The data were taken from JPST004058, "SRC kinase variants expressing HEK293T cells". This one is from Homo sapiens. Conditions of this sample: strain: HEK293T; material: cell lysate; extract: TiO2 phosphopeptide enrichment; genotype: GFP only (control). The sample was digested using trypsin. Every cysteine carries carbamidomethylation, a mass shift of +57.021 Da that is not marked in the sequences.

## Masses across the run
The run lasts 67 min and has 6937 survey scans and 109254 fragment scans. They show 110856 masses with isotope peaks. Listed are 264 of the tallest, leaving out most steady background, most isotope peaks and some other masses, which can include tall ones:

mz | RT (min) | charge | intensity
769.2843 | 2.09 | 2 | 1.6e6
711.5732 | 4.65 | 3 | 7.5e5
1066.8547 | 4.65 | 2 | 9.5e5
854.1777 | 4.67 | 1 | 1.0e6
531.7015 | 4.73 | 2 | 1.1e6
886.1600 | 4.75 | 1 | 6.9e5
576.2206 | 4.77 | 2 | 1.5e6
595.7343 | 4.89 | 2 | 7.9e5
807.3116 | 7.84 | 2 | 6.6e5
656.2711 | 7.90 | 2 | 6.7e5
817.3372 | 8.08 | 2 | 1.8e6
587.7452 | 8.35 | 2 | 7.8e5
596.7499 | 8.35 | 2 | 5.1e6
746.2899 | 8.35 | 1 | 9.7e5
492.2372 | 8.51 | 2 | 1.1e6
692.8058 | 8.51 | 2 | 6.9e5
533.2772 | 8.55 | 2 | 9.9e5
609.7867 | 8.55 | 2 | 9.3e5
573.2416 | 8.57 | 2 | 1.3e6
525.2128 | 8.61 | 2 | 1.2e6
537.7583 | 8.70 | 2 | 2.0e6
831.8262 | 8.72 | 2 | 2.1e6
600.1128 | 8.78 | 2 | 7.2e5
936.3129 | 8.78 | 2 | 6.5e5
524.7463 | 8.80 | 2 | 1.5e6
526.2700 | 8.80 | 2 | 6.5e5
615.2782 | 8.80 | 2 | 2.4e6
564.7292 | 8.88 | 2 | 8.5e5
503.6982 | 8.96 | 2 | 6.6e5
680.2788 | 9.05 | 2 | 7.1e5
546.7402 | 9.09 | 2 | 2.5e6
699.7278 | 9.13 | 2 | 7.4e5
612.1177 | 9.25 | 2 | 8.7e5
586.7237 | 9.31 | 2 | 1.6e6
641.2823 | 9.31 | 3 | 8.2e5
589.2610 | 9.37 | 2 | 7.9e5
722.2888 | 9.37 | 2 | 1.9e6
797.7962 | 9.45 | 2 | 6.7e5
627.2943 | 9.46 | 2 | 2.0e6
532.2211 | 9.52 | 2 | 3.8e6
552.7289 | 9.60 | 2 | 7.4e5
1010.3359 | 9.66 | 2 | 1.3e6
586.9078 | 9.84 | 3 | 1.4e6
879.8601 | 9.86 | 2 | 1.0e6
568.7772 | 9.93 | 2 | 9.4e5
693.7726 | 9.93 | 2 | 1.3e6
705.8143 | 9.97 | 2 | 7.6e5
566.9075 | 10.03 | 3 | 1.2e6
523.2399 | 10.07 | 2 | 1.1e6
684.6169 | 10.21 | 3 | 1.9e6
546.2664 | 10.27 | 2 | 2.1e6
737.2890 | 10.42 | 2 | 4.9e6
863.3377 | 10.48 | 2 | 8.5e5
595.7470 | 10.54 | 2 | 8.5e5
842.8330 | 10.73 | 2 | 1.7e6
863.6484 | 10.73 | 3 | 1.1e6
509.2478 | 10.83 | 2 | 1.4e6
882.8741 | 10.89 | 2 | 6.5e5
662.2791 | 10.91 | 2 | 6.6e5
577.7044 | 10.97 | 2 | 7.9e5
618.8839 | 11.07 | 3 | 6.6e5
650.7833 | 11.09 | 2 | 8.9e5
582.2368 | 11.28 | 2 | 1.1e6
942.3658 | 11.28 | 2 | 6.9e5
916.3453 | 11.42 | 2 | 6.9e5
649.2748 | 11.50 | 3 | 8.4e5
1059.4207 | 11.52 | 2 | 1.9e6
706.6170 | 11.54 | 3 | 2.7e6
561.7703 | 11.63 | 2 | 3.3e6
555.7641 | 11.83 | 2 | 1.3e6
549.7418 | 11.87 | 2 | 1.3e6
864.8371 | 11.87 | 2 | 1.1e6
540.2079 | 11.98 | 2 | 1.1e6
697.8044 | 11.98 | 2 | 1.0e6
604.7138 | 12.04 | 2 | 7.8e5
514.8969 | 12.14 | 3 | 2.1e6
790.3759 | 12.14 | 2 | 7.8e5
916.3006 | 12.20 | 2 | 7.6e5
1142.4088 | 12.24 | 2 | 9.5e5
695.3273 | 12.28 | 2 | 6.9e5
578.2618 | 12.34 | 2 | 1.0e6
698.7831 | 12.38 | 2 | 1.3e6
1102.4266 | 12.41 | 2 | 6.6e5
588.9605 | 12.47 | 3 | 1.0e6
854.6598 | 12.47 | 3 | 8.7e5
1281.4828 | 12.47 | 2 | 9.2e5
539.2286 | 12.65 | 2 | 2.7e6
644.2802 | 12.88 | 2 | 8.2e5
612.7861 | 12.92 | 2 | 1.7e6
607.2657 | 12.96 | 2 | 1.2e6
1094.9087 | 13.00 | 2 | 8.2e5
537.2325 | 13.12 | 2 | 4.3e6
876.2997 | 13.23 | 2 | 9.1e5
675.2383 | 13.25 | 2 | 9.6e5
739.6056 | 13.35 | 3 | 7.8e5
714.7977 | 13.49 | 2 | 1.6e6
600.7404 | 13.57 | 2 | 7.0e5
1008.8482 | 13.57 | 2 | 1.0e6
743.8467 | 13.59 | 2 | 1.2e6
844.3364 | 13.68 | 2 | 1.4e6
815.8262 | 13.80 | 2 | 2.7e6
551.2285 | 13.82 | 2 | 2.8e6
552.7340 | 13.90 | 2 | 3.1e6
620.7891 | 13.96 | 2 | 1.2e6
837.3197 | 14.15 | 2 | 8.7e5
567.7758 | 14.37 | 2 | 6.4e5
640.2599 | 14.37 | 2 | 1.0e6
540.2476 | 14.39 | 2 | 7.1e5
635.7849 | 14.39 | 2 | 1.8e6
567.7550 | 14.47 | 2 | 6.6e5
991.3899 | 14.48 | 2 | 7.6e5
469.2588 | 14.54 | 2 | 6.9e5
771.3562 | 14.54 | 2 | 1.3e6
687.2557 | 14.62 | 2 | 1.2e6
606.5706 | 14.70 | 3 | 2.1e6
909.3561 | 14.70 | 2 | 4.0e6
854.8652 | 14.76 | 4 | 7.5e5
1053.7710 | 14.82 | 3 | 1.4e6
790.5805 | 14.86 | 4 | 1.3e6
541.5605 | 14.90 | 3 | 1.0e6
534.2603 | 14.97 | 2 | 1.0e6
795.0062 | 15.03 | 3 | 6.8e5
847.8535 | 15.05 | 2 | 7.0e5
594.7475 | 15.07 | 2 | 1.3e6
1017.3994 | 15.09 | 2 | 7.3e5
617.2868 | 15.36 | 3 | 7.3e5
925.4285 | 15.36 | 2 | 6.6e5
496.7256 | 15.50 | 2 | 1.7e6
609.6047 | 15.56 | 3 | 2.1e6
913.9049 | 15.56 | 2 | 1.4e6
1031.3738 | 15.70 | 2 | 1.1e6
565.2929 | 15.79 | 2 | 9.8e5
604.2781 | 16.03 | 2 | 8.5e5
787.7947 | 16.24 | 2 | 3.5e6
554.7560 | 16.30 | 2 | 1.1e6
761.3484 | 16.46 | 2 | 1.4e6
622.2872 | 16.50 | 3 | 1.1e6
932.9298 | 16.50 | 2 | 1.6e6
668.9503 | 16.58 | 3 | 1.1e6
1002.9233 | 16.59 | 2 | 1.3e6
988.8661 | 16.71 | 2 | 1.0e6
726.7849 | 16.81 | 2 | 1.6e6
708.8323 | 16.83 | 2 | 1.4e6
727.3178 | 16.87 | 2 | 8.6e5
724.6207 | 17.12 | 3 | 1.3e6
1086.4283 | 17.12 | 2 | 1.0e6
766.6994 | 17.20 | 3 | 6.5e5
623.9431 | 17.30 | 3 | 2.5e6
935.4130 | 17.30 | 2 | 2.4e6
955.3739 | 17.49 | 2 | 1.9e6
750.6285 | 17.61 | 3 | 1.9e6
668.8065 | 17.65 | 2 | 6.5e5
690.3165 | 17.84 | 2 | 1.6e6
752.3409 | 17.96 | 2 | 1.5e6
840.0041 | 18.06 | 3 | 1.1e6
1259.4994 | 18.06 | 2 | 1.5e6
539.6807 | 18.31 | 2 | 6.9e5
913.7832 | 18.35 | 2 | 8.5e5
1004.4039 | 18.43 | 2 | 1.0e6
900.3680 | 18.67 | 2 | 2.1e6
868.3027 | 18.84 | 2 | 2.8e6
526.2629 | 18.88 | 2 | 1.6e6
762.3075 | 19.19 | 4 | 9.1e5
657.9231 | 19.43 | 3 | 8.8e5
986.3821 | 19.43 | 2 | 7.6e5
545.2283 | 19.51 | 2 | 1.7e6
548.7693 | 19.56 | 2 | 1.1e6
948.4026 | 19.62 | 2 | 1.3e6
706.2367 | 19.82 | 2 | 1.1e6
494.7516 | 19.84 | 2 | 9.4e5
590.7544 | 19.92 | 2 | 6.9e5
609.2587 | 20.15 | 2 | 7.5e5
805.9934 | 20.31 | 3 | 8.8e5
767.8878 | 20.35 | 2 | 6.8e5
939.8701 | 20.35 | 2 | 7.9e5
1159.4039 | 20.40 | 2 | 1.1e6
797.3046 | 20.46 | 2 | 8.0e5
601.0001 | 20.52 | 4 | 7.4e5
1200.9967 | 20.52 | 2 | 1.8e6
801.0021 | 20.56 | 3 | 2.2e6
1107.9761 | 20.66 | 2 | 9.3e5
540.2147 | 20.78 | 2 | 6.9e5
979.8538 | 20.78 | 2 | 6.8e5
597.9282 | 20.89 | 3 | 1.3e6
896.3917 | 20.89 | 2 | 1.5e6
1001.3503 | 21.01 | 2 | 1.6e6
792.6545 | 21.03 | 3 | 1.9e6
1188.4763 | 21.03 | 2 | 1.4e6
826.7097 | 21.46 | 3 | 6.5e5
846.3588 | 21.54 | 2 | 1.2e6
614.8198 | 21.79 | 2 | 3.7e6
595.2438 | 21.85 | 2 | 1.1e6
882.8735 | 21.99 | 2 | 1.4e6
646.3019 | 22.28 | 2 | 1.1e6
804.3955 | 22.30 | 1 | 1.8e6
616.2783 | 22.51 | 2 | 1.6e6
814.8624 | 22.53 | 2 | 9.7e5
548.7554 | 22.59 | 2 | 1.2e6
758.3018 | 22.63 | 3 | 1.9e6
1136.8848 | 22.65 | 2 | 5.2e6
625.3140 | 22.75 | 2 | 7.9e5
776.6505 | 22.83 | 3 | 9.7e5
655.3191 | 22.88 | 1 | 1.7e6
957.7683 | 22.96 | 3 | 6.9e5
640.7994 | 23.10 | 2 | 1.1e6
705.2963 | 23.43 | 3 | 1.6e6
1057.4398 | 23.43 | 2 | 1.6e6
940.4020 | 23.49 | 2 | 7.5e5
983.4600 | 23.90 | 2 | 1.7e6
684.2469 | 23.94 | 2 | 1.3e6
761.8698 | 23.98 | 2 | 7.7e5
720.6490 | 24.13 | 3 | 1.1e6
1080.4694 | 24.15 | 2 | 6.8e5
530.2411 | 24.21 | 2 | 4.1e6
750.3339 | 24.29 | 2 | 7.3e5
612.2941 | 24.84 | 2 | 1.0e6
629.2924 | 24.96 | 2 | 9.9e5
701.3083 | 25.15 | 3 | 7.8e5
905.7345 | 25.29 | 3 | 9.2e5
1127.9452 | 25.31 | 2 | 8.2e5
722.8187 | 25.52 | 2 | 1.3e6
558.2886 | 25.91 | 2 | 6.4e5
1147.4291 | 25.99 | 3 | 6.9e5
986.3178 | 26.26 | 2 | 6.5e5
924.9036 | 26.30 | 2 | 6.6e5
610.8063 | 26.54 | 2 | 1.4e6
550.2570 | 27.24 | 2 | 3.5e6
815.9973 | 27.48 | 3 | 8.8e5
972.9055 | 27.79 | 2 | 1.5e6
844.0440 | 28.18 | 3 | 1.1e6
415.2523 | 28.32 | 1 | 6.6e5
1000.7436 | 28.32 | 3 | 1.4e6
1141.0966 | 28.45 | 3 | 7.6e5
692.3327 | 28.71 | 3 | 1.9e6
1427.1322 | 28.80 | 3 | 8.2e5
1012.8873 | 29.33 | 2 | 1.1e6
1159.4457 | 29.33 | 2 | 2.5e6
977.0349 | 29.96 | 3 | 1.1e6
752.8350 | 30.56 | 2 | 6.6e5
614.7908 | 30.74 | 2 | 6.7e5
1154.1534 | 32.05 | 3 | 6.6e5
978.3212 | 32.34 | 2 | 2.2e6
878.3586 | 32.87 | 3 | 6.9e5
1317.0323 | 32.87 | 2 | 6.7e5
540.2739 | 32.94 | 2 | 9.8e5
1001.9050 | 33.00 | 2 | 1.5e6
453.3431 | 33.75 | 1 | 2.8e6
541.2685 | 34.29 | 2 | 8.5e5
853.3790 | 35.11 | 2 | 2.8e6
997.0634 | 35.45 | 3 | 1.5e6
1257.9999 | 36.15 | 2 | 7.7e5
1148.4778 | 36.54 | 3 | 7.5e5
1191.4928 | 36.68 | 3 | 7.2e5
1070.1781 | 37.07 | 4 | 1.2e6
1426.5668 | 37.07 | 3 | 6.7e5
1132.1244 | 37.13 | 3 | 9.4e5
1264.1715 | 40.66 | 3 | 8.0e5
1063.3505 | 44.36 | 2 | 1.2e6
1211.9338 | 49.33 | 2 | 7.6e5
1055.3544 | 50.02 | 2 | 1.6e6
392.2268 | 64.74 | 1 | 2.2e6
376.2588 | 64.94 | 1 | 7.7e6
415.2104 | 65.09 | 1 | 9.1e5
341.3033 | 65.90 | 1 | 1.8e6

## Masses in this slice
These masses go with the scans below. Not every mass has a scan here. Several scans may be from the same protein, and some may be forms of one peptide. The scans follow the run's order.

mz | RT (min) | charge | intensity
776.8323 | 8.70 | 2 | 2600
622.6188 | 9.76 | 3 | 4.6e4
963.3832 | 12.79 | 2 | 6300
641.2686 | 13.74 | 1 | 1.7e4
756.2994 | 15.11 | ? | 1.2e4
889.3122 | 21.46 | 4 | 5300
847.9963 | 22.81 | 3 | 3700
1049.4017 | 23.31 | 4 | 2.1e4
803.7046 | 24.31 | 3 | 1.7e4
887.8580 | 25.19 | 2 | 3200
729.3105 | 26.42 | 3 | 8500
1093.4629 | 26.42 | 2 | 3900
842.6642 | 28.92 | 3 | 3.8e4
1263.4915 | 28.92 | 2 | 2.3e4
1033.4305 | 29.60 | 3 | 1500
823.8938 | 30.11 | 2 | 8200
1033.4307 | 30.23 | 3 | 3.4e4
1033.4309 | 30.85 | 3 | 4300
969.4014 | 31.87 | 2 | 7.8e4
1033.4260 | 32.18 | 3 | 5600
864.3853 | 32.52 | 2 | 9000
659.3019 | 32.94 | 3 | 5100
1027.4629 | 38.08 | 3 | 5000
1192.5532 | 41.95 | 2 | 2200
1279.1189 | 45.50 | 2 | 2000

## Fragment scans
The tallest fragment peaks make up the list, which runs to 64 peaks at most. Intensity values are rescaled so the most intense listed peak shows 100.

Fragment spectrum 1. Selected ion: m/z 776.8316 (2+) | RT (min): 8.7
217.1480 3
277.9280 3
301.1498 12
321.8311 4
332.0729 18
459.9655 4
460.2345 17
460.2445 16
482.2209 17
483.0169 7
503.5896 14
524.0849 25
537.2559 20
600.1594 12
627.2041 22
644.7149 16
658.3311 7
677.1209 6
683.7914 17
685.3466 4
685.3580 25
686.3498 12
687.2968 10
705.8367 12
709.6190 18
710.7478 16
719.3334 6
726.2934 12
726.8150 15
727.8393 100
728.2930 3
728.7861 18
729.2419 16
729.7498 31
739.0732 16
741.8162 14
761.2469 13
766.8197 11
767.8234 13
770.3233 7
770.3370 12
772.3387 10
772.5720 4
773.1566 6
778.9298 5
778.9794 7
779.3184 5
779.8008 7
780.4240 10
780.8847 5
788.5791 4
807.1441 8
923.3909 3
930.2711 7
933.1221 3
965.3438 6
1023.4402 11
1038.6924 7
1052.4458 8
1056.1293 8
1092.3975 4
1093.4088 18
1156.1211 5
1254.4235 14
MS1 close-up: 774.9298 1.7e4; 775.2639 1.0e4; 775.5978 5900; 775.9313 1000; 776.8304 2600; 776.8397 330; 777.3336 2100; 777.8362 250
Candidate sequences: {"ADGKEEGT[+79.9663]PQPESK": "99%"}
From: AT-rich interactive domain-containing protein 1B (ARID1B, Q8NFD5)
Peak identities: y4 = 460.2445, y6 +PQ = 685.3466, y8 +GT[+79.9663] = 923.3909, y9 +E = 1052.4458, y12 2+ +GKE = 683.7914, b7 = 687.2968, b9 +T[+79.9663]P = 965.3438, b10 +Q = 1093.4088, b8-H3PO4 = 770.3370, parent-H3PO4 2+ = 727.8393, parent-H2O 2+ = 767.8234, int. DGK = 301.1498

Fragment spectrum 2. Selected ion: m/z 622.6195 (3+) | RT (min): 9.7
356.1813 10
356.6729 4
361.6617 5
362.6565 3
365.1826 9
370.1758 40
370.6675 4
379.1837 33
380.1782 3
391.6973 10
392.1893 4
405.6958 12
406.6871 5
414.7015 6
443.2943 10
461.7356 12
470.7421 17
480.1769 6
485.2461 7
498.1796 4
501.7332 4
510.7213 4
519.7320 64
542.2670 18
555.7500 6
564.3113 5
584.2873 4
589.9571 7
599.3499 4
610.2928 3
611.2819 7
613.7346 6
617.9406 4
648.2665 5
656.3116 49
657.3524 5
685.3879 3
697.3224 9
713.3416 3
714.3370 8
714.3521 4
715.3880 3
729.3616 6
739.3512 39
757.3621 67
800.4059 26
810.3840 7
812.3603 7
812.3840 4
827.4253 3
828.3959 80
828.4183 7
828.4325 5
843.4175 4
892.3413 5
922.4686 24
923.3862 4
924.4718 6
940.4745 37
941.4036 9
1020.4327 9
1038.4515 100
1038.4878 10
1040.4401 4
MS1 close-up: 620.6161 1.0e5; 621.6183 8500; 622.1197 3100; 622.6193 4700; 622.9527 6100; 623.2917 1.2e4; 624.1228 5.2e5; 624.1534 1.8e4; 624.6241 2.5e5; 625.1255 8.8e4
Candidate sequences: {"RVNN[+0.9840]GNTAPEDSS[+79.9663]PAKK": "55%", "RVN[+0.9840]NGNTAPEDSS[+79.9663]PAKK": "10%", "something unlisted": "35%"}
From: Poly [ADP-ribose] polymerase 2 (PARP2, Q9UGN5), if the peptide is right
Peak identities (first sequence): y4 = 443.2943, y5 +S[+79.9663] = 610.2928, y6 +S = 697.3224, y7 +D = 812.3603, y7 2+ = 406.6871, y8 +E = 941.4036, y9 +P = 1038.4515, y9 2+ = 519.7320, b4 = 485.2461, b5 +G = 542.2670, b6 +N = 656.3116, b7 +T = 757.3621, b7 2+ = 379.1837, b8 +A = 828.3959, b8 2+ = 414.7015, y6-H3PO4 = 599.3499, y8-H3PO4 = 843.4175, y8-H2O = 923.3862, y9-H3PO4 = 940.4745, y9-H2O = 1020.4327, y9-H3PO4 2+ = 470.7421, y9-H2O 2+ = 510.7213, b7-H2O = 739.3512, b7-H2O 2+ = 370.1758, b7-NH3 2+ = 370.6675, b8-H2O = 810.3840, b8-H2O 2+ = 405.6958, a7 = 729.3616, a8 = 800.4059, parent-H3PO4 3+ = 589.9571

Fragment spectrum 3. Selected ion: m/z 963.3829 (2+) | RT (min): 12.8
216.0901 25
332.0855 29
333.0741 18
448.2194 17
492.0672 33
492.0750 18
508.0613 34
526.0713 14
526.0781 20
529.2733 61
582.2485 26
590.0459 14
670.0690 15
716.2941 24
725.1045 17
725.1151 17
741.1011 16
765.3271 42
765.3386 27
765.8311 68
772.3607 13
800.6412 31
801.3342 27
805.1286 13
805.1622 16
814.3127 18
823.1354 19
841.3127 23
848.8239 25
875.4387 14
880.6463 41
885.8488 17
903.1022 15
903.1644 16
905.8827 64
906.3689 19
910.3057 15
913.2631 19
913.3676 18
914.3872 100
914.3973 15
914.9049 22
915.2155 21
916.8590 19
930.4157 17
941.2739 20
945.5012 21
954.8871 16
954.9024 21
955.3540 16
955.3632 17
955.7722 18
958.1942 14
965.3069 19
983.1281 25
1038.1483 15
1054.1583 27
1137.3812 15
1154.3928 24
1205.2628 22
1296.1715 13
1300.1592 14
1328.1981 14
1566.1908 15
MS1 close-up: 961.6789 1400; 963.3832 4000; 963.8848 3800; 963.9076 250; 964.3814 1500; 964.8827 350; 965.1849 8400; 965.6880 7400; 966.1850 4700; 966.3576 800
Candidate sequences: {"ASAS[+79.9663]PGENDSGTGGEEPQR": "85%", "something unlisted": "15%"}
From: Zinc finger homeobox protein 3 (ZFHX3, Q15911)
Peak identities: y4 = 529.2733, y7 +GGE = 772.3607, y9 +GT = 930.4157, y15 2+ = 765.3271, y16 2+ +S[+79.9663] = 848.8239, b12 = 1154.3928, b7-H3PO4 = 582.2485, b11-H3PO4 = 955.3632, b12-NH3 = 1137.3812, parent-H3PO4 2+ = 914.3872, y15 2+ iso1 = 765.8311

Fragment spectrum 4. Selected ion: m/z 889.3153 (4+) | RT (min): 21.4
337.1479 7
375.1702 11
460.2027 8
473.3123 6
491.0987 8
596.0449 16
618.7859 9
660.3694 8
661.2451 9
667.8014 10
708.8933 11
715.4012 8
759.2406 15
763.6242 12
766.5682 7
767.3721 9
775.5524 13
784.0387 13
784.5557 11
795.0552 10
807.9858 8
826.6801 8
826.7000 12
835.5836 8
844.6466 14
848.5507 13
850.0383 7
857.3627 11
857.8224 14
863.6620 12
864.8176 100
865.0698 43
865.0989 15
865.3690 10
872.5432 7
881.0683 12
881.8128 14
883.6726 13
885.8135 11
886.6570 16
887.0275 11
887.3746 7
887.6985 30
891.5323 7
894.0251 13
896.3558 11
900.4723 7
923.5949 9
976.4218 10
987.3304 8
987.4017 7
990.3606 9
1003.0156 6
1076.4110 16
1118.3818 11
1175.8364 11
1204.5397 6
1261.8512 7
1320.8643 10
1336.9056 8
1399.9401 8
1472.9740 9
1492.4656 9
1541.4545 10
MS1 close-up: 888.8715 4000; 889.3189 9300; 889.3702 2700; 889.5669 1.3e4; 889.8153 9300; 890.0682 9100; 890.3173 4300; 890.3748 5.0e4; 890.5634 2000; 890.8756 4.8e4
Candidate sequences: {"Y[+79.9663]CSEHS[+79.9663]VNEHEDGDGDDDEGDDEEWKPTK": "60%", "YCS[+79.9663]EHS[+79.9663]VNEHEDGDGDDDEGDDEEWKPTK": "25%", "Y[+79.9663]CS[+79.9663]EHSVNEHEDGDGDDDEGDDEEWKPTK": "5%"}
The peaks do not settle the modification site.
From: Chromosome-associated kinesin KIF4A (KIF4A, O95239)
Peak identities (first sequence): y4 = 473.3123, y10 = 1204.5397, y19 2+ = 1076.4110, y20 3+ +H = 763.6242, y22 3+ +NE = 844.6466, b3 +Y[+79.9663]CS = 491.0987, b19 2+ = 1175.8364, b21 2+ +GD = 1261.8512, b25 2+ = 1541.4545, b25-H3PO4 2+ = 1492.4656, parent-H3PO4 4+ = 864.8176, parent-H3PO4 4+ iso1 = 865.0698

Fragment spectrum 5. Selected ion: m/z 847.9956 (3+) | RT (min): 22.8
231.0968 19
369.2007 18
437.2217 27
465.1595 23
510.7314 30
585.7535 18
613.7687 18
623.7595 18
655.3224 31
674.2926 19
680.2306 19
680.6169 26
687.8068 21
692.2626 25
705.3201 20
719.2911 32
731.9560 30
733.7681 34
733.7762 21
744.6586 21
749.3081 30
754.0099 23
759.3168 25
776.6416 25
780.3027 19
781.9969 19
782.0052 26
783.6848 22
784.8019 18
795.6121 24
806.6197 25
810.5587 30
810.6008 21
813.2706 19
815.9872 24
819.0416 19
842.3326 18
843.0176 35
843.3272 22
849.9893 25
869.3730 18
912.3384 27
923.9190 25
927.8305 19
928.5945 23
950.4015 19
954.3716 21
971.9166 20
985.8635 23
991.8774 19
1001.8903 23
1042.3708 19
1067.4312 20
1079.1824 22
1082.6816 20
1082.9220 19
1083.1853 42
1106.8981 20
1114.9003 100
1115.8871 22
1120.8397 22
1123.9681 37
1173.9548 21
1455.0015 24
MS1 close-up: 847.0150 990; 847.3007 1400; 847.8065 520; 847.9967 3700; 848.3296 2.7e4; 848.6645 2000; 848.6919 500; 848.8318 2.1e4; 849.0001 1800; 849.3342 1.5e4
Candidate sequences: {"AELEEM[+15.9949]EEVHPS[+79.9663]DEEEEDATK": "85%", "AELEEM[+15.9949]EEVHPSDEEEEDAT[+79.9663]K": "5%"}
The peaks do not settle the modification site.
From: Microtubule-associated protein 1A (MAP1A, P78559)
Peak identities (first sequence): y8 = 950.4015, y12 2+ = 733.7681, y15 2+ +EEV = 912.3384, y16 2+ +M[+15.9949] = 985.8635, y18 2+ +EE = 1114.9003, b6 = 719.2911, y6-H2O = 674.2926, parent-NH3 3+ = 842.3326

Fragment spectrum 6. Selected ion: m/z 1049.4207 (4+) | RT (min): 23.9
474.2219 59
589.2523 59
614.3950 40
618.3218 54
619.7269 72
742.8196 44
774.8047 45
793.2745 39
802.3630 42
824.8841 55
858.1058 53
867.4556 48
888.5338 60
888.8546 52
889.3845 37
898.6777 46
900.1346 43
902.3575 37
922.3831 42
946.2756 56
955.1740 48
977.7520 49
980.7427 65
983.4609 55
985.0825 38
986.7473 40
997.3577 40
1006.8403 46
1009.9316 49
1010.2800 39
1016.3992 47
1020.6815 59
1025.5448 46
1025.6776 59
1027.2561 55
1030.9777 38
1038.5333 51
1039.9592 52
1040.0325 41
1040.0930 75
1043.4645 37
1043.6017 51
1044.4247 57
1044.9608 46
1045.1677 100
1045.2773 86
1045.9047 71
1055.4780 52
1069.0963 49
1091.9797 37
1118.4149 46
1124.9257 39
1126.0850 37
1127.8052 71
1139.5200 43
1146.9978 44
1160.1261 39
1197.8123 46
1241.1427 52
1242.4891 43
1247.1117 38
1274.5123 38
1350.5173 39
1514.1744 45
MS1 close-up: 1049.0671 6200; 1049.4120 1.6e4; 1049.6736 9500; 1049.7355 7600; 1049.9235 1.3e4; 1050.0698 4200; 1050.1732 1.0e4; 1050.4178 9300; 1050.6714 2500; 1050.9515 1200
Candidate sequences: no peptide assigned

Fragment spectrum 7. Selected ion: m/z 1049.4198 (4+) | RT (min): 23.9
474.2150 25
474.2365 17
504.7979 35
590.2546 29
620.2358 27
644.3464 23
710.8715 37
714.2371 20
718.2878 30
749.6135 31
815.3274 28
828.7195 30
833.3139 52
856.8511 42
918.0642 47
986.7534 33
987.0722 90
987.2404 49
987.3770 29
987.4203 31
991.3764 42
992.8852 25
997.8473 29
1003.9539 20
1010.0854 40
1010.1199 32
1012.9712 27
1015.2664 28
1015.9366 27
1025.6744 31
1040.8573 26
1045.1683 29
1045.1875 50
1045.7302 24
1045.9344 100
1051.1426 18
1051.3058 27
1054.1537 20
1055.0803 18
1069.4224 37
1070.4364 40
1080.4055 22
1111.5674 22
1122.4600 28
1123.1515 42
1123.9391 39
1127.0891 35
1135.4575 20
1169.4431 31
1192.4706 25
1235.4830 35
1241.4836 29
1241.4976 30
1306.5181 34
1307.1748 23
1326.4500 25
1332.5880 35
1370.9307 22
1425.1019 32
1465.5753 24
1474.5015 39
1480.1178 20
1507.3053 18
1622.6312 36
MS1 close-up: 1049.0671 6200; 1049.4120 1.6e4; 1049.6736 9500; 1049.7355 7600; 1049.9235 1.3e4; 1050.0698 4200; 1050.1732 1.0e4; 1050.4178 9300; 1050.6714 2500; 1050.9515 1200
Candidate sequences: {"YNTEGRVS[+79.9663]PS[+79.9663]PSQESLSSSKSDTDTGVCSGTDEDPDDK": "25%", "YNTEGRVS[+79.9663]PSPSQESLSSSKSDTDTGVCS[+79.9663]GTDEDPDDK": "5%", "something unlisted": "70%"}
The peaks do not settle the modification site.
From: WD repeat-containing protein 44 (WDR44, Q5JSH3), if the peptide is right
Peak identities (first sequence): y4 = 474.2150, y6 +ED = 718.2878, y7 +D = 833.3139, y9 +GT = 991.3764, y36 3+ = 1306.5181, b8 = 987.3770, b13-H3PO4 = 1465.5753, b30-NH3 2+ = 1622.6312, parent-NH3 4+ = 1045.1683

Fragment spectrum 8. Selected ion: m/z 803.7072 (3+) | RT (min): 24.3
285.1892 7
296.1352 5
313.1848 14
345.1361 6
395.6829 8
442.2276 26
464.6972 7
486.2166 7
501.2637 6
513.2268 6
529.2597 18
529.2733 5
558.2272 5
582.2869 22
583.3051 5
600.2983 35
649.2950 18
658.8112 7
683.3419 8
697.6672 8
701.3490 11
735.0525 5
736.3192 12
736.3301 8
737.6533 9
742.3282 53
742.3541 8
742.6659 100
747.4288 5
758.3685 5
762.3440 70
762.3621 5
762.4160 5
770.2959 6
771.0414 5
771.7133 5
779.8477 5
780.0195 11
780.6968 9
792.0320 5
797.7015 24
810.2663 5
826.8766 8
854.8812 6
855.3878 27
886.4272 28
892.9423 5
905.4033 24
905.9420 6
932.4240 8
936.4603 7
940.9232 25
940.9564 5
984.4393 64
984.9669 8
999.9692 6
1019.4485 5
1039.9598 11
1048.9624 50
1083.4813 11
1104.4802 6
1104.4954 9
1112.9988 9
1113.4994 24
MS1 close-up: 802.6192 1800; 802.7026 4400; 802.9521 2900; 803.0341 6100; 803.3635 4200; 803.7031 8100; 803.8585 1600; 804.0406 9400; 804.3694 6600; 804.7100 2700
Candidate sequences: {"ALQESATGQPEPTSS[+79.9663]PDNKPFK": "70%", "ALQESATGQPEPTS[+79.9663]SPDNKPFK": "15%", "something unlisted": "15%"}
The peaks do not settle the modification site.
From: Zinc finger homeobox protein 3 (ZFHX3, Q15911)
Peak identities (first sequence): y11 2+ = 649.2950, y13 2+ +PE = 762.3440, y15 2+ +GQ = 854.8812, y16 2+ +T = 905.4033, y17 2+ +A = 940.9232, y18 2+ +S = 984.4393, y19 2+ +E = 1048.9624, y20 2+ +Q = 1112.9988, y20 3+ = 742.3282, y21 3+ +L = 780.0195, b3 +ALQ = 313.1848, b4 +E = 442.2276, b5 +S = 529.2597, b6 +A = 600.2983, b7 +T = 701.3490, b8 +G = 758.3685, b9 +Q = 886.4272, y19-H3PO4 2+ = 999.9692, y19-H2O 2+ = 1039.9598, y20-NH3 2+ = 1104.4802, b6-H2O = 582.2869, b7-H2O = 683.3419, a3 = 285.1892, a5 = 501.2637, parent-H3PO4 3+ = 771.0414, parent-H2O 3+ = 797.7015, y20 3+ iso1 = 742.6659

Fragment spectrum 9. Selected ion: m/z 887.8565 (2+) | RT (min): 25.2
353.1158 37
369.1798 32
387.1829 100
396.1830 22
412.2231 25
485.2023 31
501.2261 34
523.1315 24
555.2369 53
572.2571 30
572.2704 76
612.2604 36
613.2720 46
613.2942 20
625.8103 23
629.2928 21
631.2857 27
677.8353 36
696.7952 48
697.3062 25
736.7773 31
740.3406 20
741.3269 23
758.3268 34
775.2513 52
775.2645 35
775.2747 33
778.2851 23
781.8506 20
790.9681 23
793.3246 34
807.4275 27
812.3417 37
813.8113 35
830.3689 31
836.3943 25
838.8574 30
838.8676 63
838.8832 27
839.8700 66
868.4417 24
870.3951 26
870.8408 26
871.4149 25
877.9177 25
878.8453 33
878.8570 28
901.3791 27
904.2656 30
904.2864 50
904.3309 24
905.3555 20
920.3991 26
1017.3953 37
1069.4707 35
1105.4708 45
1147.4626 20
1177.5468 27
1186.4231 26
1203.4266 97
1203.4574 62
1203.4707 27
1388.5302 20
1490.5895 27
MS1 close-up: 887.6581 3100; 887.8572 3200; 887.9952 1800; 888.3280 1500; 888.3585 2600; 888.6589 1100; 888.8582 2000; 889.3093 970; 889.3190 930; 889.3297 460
Candidate sequences: {"DGLTNAGELESDS[+79.9663]GSDK": "45%", "DGLTNAGELESDSGS[+79.9663]DK": "30%", "DGLTNAGELES[+79.9663]DSGSDK": "15%"}
The peaks do not settle the modification site.
From: Polycomb complex protein BMI-1 (BMI1, P35226)
Peak identities (first sequence): y7 = 775.2513, y8 +E = 904.2864, y9 +L = 1017.3953, y11 +GE = 1203.4266, y13 +NA = 1388.5302, b4 = 387.1829, b5 +N = 501.2261, b6 +A = 572.2704, b7 +G = 629.2928, b8 +E = 758.3268, b9 +L = 871.4149, y11-H3PO4 = 1105.4708, y11-NH3 = 1186.4231, y14-NH3 2+ = 736.7773, y15-NH3 2+ = 793.3246, b4-H2O = 369.1798, b6-NH3 = 555.2369, b7-NH3 = 612.2604, b11-H2O = 1069.4707, parent-H3PO4 2+ = 838.8676, parent-H2O 2+ = 878.8453

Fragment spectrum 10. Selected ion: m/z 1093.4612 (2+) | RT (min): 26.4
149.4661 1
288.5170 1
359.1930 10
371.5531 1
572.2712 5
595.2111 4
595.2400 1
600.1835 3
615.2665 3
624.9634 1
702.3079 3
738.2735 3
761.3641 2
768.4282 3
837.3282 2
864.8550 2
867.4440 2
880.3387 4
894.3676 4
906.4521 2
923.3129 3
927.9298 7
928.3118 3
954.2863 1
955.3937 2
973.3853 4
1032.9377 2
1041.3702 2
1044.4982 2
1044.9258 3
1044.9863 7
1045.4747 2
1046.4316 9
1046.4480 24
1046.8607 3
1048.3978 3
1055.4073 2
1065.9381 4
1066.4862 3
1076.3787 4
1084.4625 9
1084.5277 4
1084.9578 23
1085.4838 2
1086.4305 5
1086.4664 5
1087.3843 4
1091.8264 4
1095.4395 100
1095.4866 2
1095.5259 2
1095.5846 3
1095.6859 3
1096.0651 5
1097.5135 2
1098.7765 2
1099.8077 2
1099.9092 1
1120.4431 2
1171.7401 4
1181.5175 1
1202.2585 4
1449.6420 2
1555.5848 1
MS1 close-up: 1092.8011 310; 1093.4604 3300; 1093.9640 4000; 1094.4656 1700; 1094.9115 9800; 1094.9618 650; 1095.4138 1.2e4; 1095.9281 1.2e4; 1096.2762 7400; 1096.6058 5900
Candidate sequences: {"ELSQCNCIDLSKS[+79.9663]PDPDK": "90%"}
From: Terminal uridylyltransferase 4 (TUT4, Q5TAX3)
Peak identities: y3 +PDK = 359.1930, y6 +S[+79.9663]PD = 738.2735, y9 +LSK = 1066.4862, y10 +D = 1181.5175, y14 2+ = 864.8550, b9 = 1120.4431, parent-H2O 2+ = 1084.4625, parent-NH3 2+ = 1084.9578

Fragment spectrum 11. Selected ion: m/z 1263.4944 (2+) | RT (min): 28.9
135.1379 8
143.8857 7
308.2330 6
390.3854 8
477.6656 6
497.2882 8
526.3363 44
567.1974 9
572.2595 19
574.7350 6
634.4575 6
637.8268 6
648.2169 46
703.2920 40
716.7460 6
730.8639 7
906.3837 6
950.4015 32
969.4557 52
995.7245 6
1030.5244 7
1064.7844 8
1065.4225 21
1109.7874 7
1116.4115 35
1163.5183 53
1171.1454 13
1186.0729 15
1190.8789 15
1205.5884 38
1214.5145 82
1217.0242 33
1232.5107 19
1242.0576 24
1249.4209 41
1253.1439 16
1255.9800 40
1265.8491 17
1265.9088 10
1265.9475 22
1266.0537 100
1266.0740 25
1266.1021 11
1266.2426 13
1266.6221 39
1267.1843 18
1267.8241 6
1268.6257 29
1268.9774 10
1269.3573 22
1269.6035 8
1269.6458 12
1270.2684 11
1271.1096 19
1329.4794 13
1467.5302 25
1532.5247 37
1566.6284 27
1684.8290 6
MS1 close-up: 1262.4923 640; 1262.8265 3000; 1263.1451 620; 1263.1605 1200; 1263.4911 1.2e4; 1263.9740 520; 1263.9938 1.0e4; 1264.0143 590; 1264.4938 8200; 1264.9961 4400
Candidate sequences: {"AELEEMEEVHPS[+79.9663]DEEEEDATK": "90%"}
From: Microtubule-associated protein 1A (MAP1A, P78559)
Peak identities: y8 = 950.4015, y9 +D = 1065.4225, y11 +PS[+79.9663] = 1329.4794, b5 = 572.2595, b6 +M = 703.2920, parent-H3PO4 2+ = 1214.5145

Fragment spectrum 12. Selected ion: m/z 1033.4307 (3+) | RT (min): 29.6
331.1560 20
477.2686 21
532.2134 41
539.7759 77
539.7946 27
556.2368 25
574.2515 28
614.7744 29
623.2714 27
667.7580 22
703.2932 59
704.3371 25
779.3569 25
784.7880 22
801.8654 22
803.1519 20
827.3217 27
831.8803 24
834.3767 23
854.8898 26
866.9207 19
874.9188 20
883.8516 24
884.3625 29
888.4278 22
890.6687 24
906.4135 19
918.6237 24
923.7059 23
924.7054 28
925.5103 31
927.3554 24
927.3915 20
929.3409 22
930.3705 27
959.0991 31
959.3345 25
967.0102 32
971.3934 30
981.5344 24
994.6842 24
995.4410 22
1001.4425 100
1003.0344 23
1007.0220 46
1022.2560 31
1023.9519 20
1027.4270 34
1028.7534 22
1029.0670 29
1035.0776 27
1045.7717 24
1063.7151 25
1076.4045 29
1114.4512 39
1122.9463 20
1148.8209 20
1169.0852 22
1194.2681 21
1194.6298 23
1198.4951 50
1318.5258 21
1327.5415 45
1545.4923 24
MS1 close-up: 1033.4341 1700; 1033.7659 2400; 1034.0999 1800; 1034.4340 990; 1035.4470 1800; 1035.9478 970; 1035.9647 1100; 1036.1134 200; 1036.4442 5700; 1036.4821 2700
Candidate sequences: {"TSADAQEPAS[+79.9663]PVVS[+79.9663]PQQS[+79.9663]PPTSPHTWR": "45%", "something unlisted": "55%"}
From: RalBP1-associated Eps domain-containing protein 1 (REPS1, Q96D71), if the peptide is right
Peak identities: y9 2+ = 539.7759, y10 2+ +S[+79.9663] = 623.2714, y18 2+ = 1114.4512, y20 2+ +PA = 1198.4951, b6 = 574.2515, b7 +E = 703.2932, y14-H3PO4 2+ = 834.3767, y22-NH3 2+ = 1318.5258, b6-H2O = 556.2368, parent-H2O 3+ = 1027.4270, int. PAS[+79.9663]PV = 532.2134

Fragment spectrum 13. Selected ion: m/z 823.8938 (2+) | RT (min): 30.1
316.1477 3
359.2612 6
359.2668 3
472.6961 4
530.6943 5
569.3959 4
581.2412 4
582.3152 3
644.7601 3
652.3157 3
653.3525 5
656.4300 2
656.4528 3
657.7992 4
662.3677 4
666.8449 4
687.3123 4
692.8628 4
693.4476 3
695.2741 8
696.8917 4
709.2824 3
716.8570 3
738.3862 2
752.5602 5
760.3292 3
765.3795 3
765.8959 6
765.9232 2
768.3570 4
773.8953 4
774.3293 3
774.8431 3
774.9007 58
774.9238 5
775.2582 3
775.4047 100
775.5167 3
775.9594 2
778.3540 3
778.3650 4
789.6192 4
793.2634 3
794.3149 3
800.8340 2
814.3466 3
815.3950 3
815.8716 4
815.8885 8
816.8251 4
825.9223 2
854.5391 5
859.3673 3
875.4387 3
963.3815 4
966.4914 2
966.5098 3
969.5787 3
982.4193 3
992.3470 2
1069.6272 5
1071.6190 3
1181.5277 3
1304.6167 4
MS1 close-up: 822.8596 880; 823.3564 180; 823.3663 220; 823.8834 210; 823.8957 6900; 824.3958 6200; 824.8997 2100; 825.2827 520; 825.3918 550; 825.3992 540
Candidate sequences: {"T[+79.9663]GSDHTNPTSPLLVK": "50%", "TGS[+79.9663]DHTNPTSPLLVK": "30%", "something unlisted": "20%"}
The peaks do not settle the modification site.
From: RalBP1-associated Eps domain-containing protein 1 (REPS1, Q96D71), if the peptide is right
Peak identities (first sequence): y3 +LVK = 359.2668, y5 +PL = 569.3959, y6 +S = 656.4300, y8 +PT = 854.5391, y10 +TN = 1069.6272, b7 = 793.2634, b12 2+ = 644.7601, b6-H3PO4 = 581.2412, b7-H3PO4 = 695.2741, b10-H2O 2+ = 530.6943, b13-H3PO4 2+ = 652.3157, parent-H3PO4 2+ = 774.9007, parent-NH3 2+ = 815.3950, parent-H3PO4 2+ iso1 = 775.4047

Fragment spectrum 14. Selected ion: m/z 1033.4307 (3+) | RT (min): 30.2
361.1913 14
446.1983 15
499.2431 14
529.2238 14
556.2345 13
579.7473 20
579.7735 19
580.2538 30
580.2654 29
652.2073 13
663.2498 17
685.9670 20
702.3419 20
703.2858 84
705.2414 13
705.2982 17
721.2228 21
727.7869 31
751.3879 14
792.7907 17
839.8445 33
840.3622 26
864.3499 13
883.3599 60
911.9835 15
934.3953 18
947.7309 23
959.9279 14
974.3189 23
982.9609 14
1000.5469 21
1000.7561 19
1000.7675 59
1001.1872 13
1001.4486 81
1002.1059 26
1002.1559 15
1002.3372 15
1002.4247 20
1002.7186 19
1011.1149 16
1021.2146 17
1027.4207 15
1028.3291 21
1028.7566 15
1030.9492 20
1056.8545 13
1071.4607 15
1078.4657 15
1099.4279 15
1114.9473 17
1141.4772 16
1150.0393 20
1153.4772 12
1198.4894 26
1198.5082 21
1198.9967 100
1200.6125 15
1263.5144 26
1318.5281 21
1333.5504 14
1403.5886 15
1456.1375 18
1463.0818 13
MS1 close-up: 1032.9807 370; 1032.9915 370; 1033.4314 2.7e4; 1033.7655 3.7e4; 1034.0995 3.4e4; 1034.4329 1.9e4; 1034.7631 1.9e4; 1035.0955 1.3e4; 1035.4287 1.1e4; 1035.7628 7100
Candidate sequences: {"TSADAQEPAS[+79.9663]PVVSPQQS[+79.9663]PPTS[+79.9663]PHTWR": "30%", "something unlisted": "70%"}
From: RalBP1-associated Eps domain-containing protein 1 (REPS1, Q96D71), if the peptide is right
Peak identities: y2 +WR = 361.1913, y9 2+ = 579.7473, y10 2+ +S[+79.9663] = 663.2498, y13 2+ +PQQ = 839.8445, y14 2+ +S = 883.3599, y17 2+ +PVV = 1030.9492, y20 2+ +PAS[+79.9663] = 1198.4894, b7 = 703.2858, b13 = 1333.5504, y9-NH3 = 1141.4772, y22-NH3 2+ = 1318.5281, b6-H2O = 556.2345, b14-NH3 = 1403.5886, parent-H3PO4 3+ = 1000.7675, parent-H2O 3+ = 1027.4207

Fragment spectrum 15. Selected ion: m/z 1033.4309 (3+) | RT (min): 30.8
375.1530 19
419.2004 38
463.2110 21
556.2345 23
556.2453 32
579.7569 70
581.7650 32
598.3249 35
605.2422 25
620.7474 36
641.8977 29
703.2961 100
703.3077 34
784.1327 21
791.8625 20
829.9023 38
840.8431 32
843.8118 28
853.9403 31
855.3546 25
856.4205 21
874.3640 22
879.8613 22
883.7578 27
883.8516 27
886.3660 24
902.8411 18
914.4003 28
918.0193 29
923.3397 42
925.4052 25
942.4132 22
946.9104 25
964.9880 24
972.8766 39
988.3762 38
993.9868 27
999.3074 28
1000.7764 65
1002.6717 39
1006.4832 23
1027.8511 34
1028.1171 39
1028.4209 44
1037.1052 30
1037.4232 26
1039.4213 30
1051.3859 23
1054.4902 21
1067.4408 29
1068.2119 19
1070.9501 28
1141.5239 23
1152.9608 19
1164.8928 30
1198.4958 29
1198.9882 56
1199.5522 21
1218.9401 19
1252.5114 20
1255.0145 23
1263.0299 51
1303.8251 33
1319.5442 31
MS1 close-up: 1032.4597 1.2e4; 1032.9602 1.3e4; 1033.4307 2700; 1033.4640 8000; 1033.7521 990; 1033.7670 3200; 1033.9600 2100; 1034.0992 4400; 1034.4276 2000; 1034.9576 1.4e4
Candidate sequences: {"TSADAQEPASPVVS[+79.9663]PQQS[+79.9663]PPTS[+79.9663]PHTWR": "65%", "TSADAQEPASPVVS[+79.9663]PQQS[+79.9663]PPT[+79.9663]SPHTWR": "5%", "TSADAQEPASPVVS[+79.9663]PQQS[+79.9663]PPTSPHT[+79.9663]WR": "5%", "something unlisted": "25%"}
The peaks do not settle the modification site.
From: RalBP1-associated Eps domain-containing protein 1 (REPS1, Q96D71), if the peptide is right
Peak identities (first sequence): y9 2+ = 579.7569, y14 2+ = 923.3397, y15 2+ +V = 972.8766, y17 2+ +PV = 1070.9501, y20 2+ +PAS = 1198.4958, y21 2+ +E = 1263.0299, b4 = 375.1530, b7 +AQE = 703.2961, y14-H3PO4 2+ = 874.3640, b6-H2O = 556.2345, parent-H3PO4 3+ = 1000.7764, y20 2+ iso1 = 1198.9882

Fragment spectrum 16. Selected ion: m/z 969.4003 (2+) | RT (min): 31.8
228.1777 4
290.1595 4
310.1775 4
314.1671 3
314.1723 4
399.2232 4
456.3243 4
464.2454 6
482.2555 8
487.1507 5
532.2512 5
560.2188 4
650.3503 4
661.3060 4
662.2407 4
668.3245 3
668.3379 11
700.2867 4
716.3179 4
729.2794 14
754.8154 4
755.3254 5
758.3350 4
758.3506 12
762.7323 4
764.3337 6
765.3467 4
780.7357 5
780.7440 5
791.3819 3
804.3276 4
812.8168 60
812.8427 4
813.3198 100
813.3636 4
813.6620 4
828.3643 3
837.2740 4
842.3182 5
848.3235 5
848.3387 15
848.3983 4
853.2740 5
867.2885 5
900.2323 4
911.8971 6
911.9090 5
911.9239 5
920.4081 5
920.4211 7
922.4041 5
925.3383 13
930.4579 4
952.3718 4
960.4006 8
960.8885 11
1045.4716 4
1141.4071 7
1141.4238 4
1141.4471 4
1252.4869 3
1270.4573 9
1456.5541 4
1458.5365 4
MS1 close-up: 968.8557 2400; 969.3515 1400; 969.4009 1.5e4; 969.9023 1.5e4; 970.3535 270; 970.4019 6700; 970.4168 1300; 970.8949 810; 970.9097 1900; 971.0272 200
Candidate sequences: {"ELAPAWEDTS[+79.9663]PEQDNR": "98%"}
From: Microtubule-associated protein 1A (MAP1A, P78559)
Peak identities: y4 = 532.2512, y6 +PE = 758.3350, y7 +S[+79.9663] = 925.3383, y9 +DT = 1141.4238, y10 +E = 1270.4573, y11 +W = 1456.5541, y13 2+ +PA = 812.8168, y14 2+ +A = 848.3387, b3 +ELA = 314.1723, b5 +PA = 482.2555, b6 +W = 668.3379, b5-H2O = 464.2454, parent-H3PO4 2+ = 920.4081, parent-H2O 2+ = 960.4006, parent-NH3 2+ = 960.8885, y13 2+ iso1 = 813.3198

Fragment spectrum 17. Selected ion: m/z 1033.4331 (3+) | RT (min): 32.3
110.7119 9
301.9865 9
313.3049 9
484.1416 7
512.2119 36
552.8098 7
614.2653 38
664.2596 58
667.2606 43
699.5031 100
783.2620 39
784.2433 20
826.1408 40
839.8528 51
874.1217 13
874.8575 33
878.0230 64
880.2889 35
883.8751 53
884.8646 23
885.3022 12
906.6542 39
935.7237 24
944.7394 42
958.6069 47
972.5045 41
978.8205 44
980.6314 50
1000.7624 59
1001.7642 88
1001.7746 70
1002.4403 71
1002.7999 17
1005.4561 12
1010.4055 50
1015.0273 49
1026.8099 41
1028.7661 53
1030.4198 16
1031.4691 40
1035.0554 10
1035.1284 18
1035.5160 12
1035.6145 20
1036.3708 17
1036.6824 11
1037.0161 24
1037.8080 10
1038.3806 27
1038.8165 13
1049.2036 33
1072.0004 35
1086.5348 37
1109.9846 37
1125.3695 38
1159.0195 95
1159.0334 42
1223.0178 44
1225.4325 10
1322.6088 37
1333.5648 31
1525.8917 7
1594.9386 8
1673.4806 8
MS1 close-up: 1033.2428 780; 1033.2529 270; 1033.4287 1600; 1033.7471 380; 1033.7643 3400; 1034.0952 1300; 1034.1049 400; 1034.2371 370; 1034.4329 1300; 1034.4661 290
Candidate sequences: {"T[+79.9663]SADAQEPASPVVSPQQS[+79.9663]PPTS[+79.9663]PHTWR": "15%", "TS[+79.9663]ADAQEPASPVVSPQQS[+79.9663]PPTS[+79.9663]PHTWR": "10%", "something unlisted": "75%"}
The peaks do not settle the modification site.
From: RalBP1-associated Eps domain-containing protein 1 (REPS1, Q96D71), if the peptide is right
Peak identities (first sequence): y13 2+ = 839.8528, y19 2+ = 1109.9846, y21 2+ +EP = 1223.0178, y23 2+ +AQ = 1322.6088, b7 = 783.2620, b10 +PAS = 1038.3806, b13 +PVV = 1333.5648, y10-H3PO4 2+ = 614.2653, y14-NH3 2+ = 874.8575, parent-H3PO4 3+ = 1000.7624

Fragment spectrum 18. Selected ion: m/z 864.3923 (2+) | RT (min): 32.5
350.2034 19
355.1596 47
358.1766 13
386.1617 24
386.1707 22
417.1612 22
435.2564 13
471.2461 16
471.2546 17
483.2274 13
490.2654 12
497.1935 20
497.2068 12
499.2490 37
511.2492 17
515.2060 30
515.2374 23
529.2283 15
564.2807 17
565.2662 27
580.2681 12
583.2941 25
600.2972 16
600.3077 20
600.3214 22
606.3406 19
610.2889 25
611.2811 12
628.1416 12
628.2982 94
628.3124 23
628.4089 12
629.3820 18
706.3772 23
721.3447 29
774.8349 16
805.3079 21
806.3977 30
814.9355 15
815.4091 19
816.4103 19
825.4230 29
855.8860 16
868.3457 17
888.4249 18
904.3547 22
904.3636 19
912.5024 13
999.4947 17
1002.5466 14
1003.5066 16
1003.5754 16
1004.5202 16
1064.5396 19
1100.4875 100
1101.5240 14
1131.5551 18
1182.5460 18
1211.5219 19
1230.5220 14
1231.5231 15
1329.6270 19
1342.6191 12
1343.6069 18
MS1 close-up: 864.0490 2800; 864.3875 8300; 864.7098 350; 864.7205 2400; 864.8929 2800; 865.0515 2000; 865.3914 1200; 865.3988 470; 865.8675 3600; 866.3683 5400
Candidate sequences: {"GGGDVLEPVSSDS[+79.9663]LSTK": "30%", "GGGDVLEPVSSDSLS[+79.9663]TK": "25%", "GGGDVLEPVSS[+79.9663]DSLSTK": "10%", "GGGDVLEPVS[+79.9663]SDSLSTK": "10%", "something unlisted": "25%"}
The peaks do not settle the modification site.
From: WD repeat-containing protein 44 (WDR44, Q5JSH3), if the peptide is right
Peak identities (first sequence): y8 = 904.3636, y10 +PV = 1100.4875, y12 +LE = 1342.6191, y13 2+ +V = 721.3447, b5 = 386.1707, b6 +L = 499.2490, b7 +E = 628.2982, y11-H3PO4 = 1131.5551, y11-H2O = 1211.5219, b7-H2O = 610.2889, b9-H2O = 806.3977, b13-H3PO4 = 1182.5460, a6 = 471.2546, a7 = 600.2972, parent-H3PO4 2+ = 815.4091, parent-NH3 2+ = 855.8860

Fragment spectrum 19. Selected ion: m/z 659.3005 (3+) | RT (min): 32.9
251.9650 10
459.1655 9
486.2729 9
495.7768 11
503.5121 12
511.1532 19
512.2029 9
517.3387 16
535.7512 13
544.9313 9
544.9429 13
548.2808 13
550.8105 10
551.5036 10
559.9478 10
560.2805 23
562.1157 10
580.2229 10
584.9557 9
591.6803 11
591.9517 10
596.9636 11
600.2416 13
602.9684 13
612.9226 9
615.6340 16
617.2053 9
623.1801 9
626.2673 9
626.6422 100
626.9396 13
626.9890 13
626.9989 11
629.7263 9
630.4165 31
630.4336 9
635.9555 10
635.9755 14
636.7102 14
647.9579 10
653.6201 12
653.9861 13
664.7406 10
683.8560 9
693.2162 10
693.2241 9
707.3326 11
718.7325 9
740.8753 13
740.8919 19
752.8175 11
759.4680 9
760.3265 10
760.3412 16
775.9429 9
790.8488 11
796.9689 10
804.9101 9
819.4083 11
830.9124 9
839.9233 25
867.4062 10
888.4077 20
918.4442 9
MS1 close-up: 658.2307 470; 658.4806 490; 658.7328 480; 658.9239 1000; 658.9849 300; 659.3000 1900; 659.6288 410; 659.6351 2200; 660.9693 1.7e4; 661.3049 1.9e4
Candidate sequences: {"AES[+79.9663]QNTFEETELELKK": "98%"}
From: WD repeat-containing protein 44 (WDR44, Q5JSH3)
Peak identities: y4 = 517.3387, y5 +L = 630.4165, y6 +E = 759.4680, y11 2+ = 683.8560, y12 2+ +N = 740.8753, y13 2+ +Q = 804.9101, y14 2+ +S[+79.9663] = 888.4077, y8-H2O 2+ = 486.2729, b5-H3PO4 = 512.2029, b6-H2O = 693.2241, b7-H3PO4 = 760.3265, parent-H3PO4 3+ = 626.6422, parent-NH3 3+ = 653.6201, int. S[+79.9663]QNT = 511.1532

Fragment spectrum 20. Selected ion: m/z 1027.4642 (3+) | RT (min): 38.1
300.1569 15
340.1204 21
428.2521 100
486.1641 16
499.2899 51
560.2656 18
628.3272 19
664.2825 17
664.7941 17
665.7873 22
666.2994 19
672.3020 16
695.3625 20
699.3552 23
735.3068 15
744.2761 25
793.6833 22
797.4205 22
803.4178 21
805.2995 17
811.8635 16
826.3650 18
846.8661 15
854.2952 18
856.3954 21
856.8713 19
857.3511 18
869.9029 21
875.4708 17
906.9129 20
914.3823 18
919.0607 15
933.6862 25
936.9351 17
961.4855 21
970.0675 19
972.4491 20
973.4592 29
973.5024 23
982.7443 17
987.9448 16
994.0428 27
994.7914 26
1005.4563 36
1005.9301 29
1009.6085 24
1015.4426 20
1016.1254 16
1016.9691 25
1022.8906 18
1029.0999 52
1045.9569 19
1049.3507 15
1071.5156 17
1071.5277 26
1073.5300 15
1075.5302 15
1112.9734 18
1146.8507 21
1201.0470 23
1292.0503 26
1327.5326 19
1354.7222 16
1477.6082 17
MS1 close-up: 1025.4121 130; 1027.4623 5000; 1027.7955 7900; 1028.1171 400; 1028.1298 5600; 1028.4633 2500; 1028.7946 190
Candidate sequences: {"LIDLEDSADVGDQPGEVGYSGS[+79.9663]PAEAPPSK": "35%", "LIDLEDSADVGDQPGEVGYS[+79.9663]GSPAEAPPSK": "15%", "LIDLEDSADVGDQPGEVGY[+79.9663]SGSPAEAPPSK": "5%", "something unlisted": "45%"}
The peaks do not settle the modification site.
From: RalBP1-associated Eps domain-containing protein 1 (REPS1, Q96D71), if the peptide is right
Peak identities (first sequence): y4 = 428.2521, y5 +A = 499.2899, y6 +E = 628.3272, y13 = 1327.5326, y13 2+ = 664.2825, b6 = 699.3552, b9 +SAD = 972.4491, b10 +V = 1071.5156, y17-NH3 2+ = 846.8661, y21-H2O 2+ = 1045.9569, parent-H3PO4 3+ = 994.7914

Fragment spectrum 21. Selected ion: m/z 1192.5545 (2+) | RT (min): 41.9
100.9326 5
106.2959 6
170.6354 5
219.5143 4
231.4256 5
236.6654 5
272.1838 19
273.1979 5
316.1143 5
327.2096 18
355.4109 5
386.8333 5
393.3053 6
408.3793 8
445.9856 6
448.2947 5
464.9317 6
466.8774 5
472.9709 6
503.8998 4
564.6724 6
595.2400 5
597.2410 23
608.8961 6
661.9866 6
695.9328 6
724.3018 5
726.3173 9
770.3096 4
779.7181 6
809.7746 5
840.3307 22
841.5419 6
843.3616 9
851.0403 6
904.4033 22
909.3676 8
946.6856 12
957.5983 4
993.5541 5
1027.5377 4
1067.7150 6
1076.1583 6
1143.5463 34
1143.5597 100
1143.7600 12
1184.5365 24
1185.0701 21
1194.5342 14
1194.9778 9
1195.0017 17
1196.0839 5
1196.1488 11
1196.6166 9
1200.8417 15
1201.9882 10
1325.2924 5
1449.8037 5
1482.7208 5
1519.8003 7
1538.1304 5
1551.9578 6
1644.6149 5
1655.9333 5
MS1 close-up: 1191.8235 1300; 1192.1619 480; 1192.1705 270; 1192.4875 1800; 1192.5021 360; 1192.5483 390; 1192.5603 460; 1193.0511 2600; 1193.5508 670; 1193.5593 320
Candidate sequences: {"GRLTPS[+79.9663]PDIIVLSDNEASS[+79.9663]PR": "30%", "GRLT[+79.9663]PSPDIIVLSDNEASS[+79.9663]PR": "15%", "GRLTPS[+79.9663]PDIIVLSDNEAS[+79.9663]SPR": "5%", "something unlisted": "50%"}
The peaks do not settle the modification site.
From: Transcriptional repressor p66-beta (GATAD2B, Q8WXI9), if the peptide is right
Peak identities (first sequence): y5 = 597.2410, y7 +NE = 840.3307, b3 +GRL = 327.2096, b8 = 904.4033, parent-H3PO4 2+ = 1143.5597

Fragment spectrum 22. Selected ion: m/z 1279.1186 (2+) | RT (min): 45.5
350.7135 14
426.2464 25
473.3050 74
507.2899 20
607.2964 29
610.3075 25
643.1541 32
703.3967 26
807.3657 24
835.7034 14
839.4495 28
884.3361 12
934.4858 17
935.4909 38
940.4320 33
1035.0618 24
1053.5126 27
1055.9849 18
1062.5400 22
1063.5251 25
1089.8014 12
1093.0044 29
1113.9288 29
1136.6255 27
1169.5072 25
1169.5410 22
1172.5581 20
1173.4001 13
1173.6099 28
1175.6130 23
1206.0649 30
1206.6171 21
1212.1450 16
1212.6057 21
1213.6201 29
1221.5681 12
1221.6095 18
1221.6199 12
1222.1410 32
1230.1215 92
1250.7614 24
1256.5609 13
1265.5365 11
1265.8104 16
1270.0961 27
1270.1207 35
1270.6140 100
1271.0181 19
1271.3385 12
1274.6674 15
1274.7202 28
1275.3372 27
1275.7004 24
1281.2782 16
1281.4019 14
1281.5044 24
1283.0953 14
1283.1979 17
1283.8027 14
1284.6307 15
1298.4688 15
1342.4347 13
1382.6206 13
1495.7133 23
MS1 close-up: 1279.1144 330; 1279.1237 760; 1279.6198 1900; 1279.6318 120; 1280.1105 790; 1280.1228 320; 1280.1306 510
Candidate sequences: {"LTQTS[+79.9663]STEQLNVLETETEVLNK": "25%", "LTQTSS[+79.9663]TEQLNVLETETEVLNK": "25%", "LTQTSST[+79.9663]EQLNVLETETEVLNK": "15%", "LTQT[+79.9663]SSTEQLNVLETETEVLNK": "15%", "something unlisted": "20%"}
The peaks do not settle the modification site.
From: WD repeat-containing protein 44 (WDR44, Q5JSH3)
Peak identities (first sequence): y4 = 473.3050, y6 +TE = 703.3967, y9 +ETE = 1062.5400, y10 +L = 1175.6130, y11 +V = 1274.6674, b10 = 1169.5072, b12 +NV = 1382.6206, b13 +L = 1495.7133, y21-H3PO4 2+ = 1173.6099, b11-H2O = 1265.5365, b12-H3PO4 = 1284.6307, parent-H3PO4 2+ = 1230.1215, parent-H2O 2+ = 1270.1207, parent-NH3 2+ = 1270.6140

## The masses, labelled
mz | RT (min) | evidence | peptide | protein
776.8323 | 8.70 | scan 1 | ADGKEEGT[+79.9663]PQPESK | ARID1B
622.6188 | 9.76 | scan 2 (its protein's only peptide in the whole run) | RVNN[+0.9840]GNTAPEDSS[+79.9663]PAKK (uncertain) | PARP2, if the peptide is right (rests on one peptide)
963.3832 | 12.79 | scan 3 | ASAS[+79.9663]PGENDSGTGGEEPQR | ZFHX3
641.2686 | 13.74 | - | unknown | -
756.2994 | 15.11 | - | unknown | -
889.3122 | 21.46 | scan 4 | Y[+79.9663]CSEHS[+79.9663]VNEHEDGDGDDDEGDDEEWKPTK (site uncertain) | KIF4A
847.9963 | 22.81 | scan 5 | AELEEM[+15.9949]EEVHPS[+79.9663]DEEEEDATK (site uncertain) | MAP1A
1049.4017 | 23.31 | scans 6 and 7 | YNTEGRVS[+79.9663]PS[+79.9663]PSQESLSSSKSDTDTGVCSGTDEDPDDK (only a guess) | WDR44, if the peptide is right
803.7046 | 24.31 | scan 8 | ALQESATGQPEPTSS[+79.9663]PDNKPFK (site uncertain) | ZFHX3
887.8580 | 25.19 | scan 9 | DGLTNAGELESDS[+79.9663]GSDK (site uncertain) | BMI1
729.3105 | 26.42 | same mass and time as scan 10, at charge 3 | ELSQCNCIDLSKS[+79.9663]PDPDK | TUT4
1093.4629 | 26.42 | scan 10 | ELSQCNCIDLSKS[+79.9663]PDPDK | TUT4
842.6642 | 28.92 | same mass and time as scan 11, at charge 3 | AELEEMEEVHPS[+79.9663]DEEEEDATK | MAP1A
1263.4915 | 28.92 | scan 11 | AELEEMEEVHPS[+79.9663]DEEEEDATK | MAP1A
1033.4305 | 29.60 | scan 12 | TSADAQEPAS[+79.9663]PVVS[+79.9663]PQQS[+79.9663]PPTSPHTWR (only a guess) | REPS1, if the peptide is right
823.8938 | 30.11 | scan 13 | T[+79.9663]GSDHTNPTSPLLVK (uncertain) | REPS1, if the peptide is right
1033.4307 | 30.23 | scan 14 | TSADAQEPAS[+79.9663]PVVSPQQS[+79.9663]PPTS[+79.9663]PHTWR (only a guess) | REPS1, if the peptide is right
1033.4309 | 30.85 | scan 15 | TSADAQEPASPVVS[+79.9663]PQQS[+79.9663]PPTS[+79.9663]PHTWR (uncertain) | REPS1, if the peptide is right
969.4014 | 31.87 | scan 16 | ELAPAWEDTS[+79.9663]PEQDNR | MAP1A
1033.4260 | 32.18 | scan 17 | T[+79.9663]SADAQEPASPVVSPQQS[+79.9663]PPTS[+79.9663]PHTWR (only a guess) | REPS1, if the peptide is right
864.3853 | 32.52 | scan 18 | GGGDVLEPVSSDS[+79.9663]LSTK (only a guess) | WDR44, if the peptide is right
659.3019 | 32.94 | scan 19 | AES[+79.9663]QNTFEETELELKK | WDR44
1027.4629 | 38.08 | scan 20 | LIDLEDSADVGDQPGEVGYSGS[+79.9663]PAEAPPSK (only a guess) | REPS1, if the peptide is right
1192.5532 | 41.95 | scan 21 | GRLTPS[+79.9663]PDIIVLSDNEASS[+79.9663]PR (only a guess) | GATAD2B, if the peptide is right
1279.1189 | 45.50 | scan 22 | LTQTS[+79.9663]STEQLNVLETETEVLNK (site uncertain) | WDR44

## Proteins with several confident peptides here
- Scans 3 and 8: 2 peptides of Zinc finger homeobox protein 3 (ZFHX3, Q15911). These scans cover residues 1576-1597 and 2622-2640 of its 3703 residues.
- Scans 5, 11 and 16: 2 peptides of Microtubule-associated protein 1A (MAP1A, P78559). These scans cover residues 656-676 and 1666-1681 of its 2803 residues.
- Scans 19 and 22: 2 peptides of WD repeat-containing protein 44 (WDR44, Q5JSH3). These scans cover residues 124-139 and 157-178 of its 913 residues. Scans 7 and 18 may belong here too.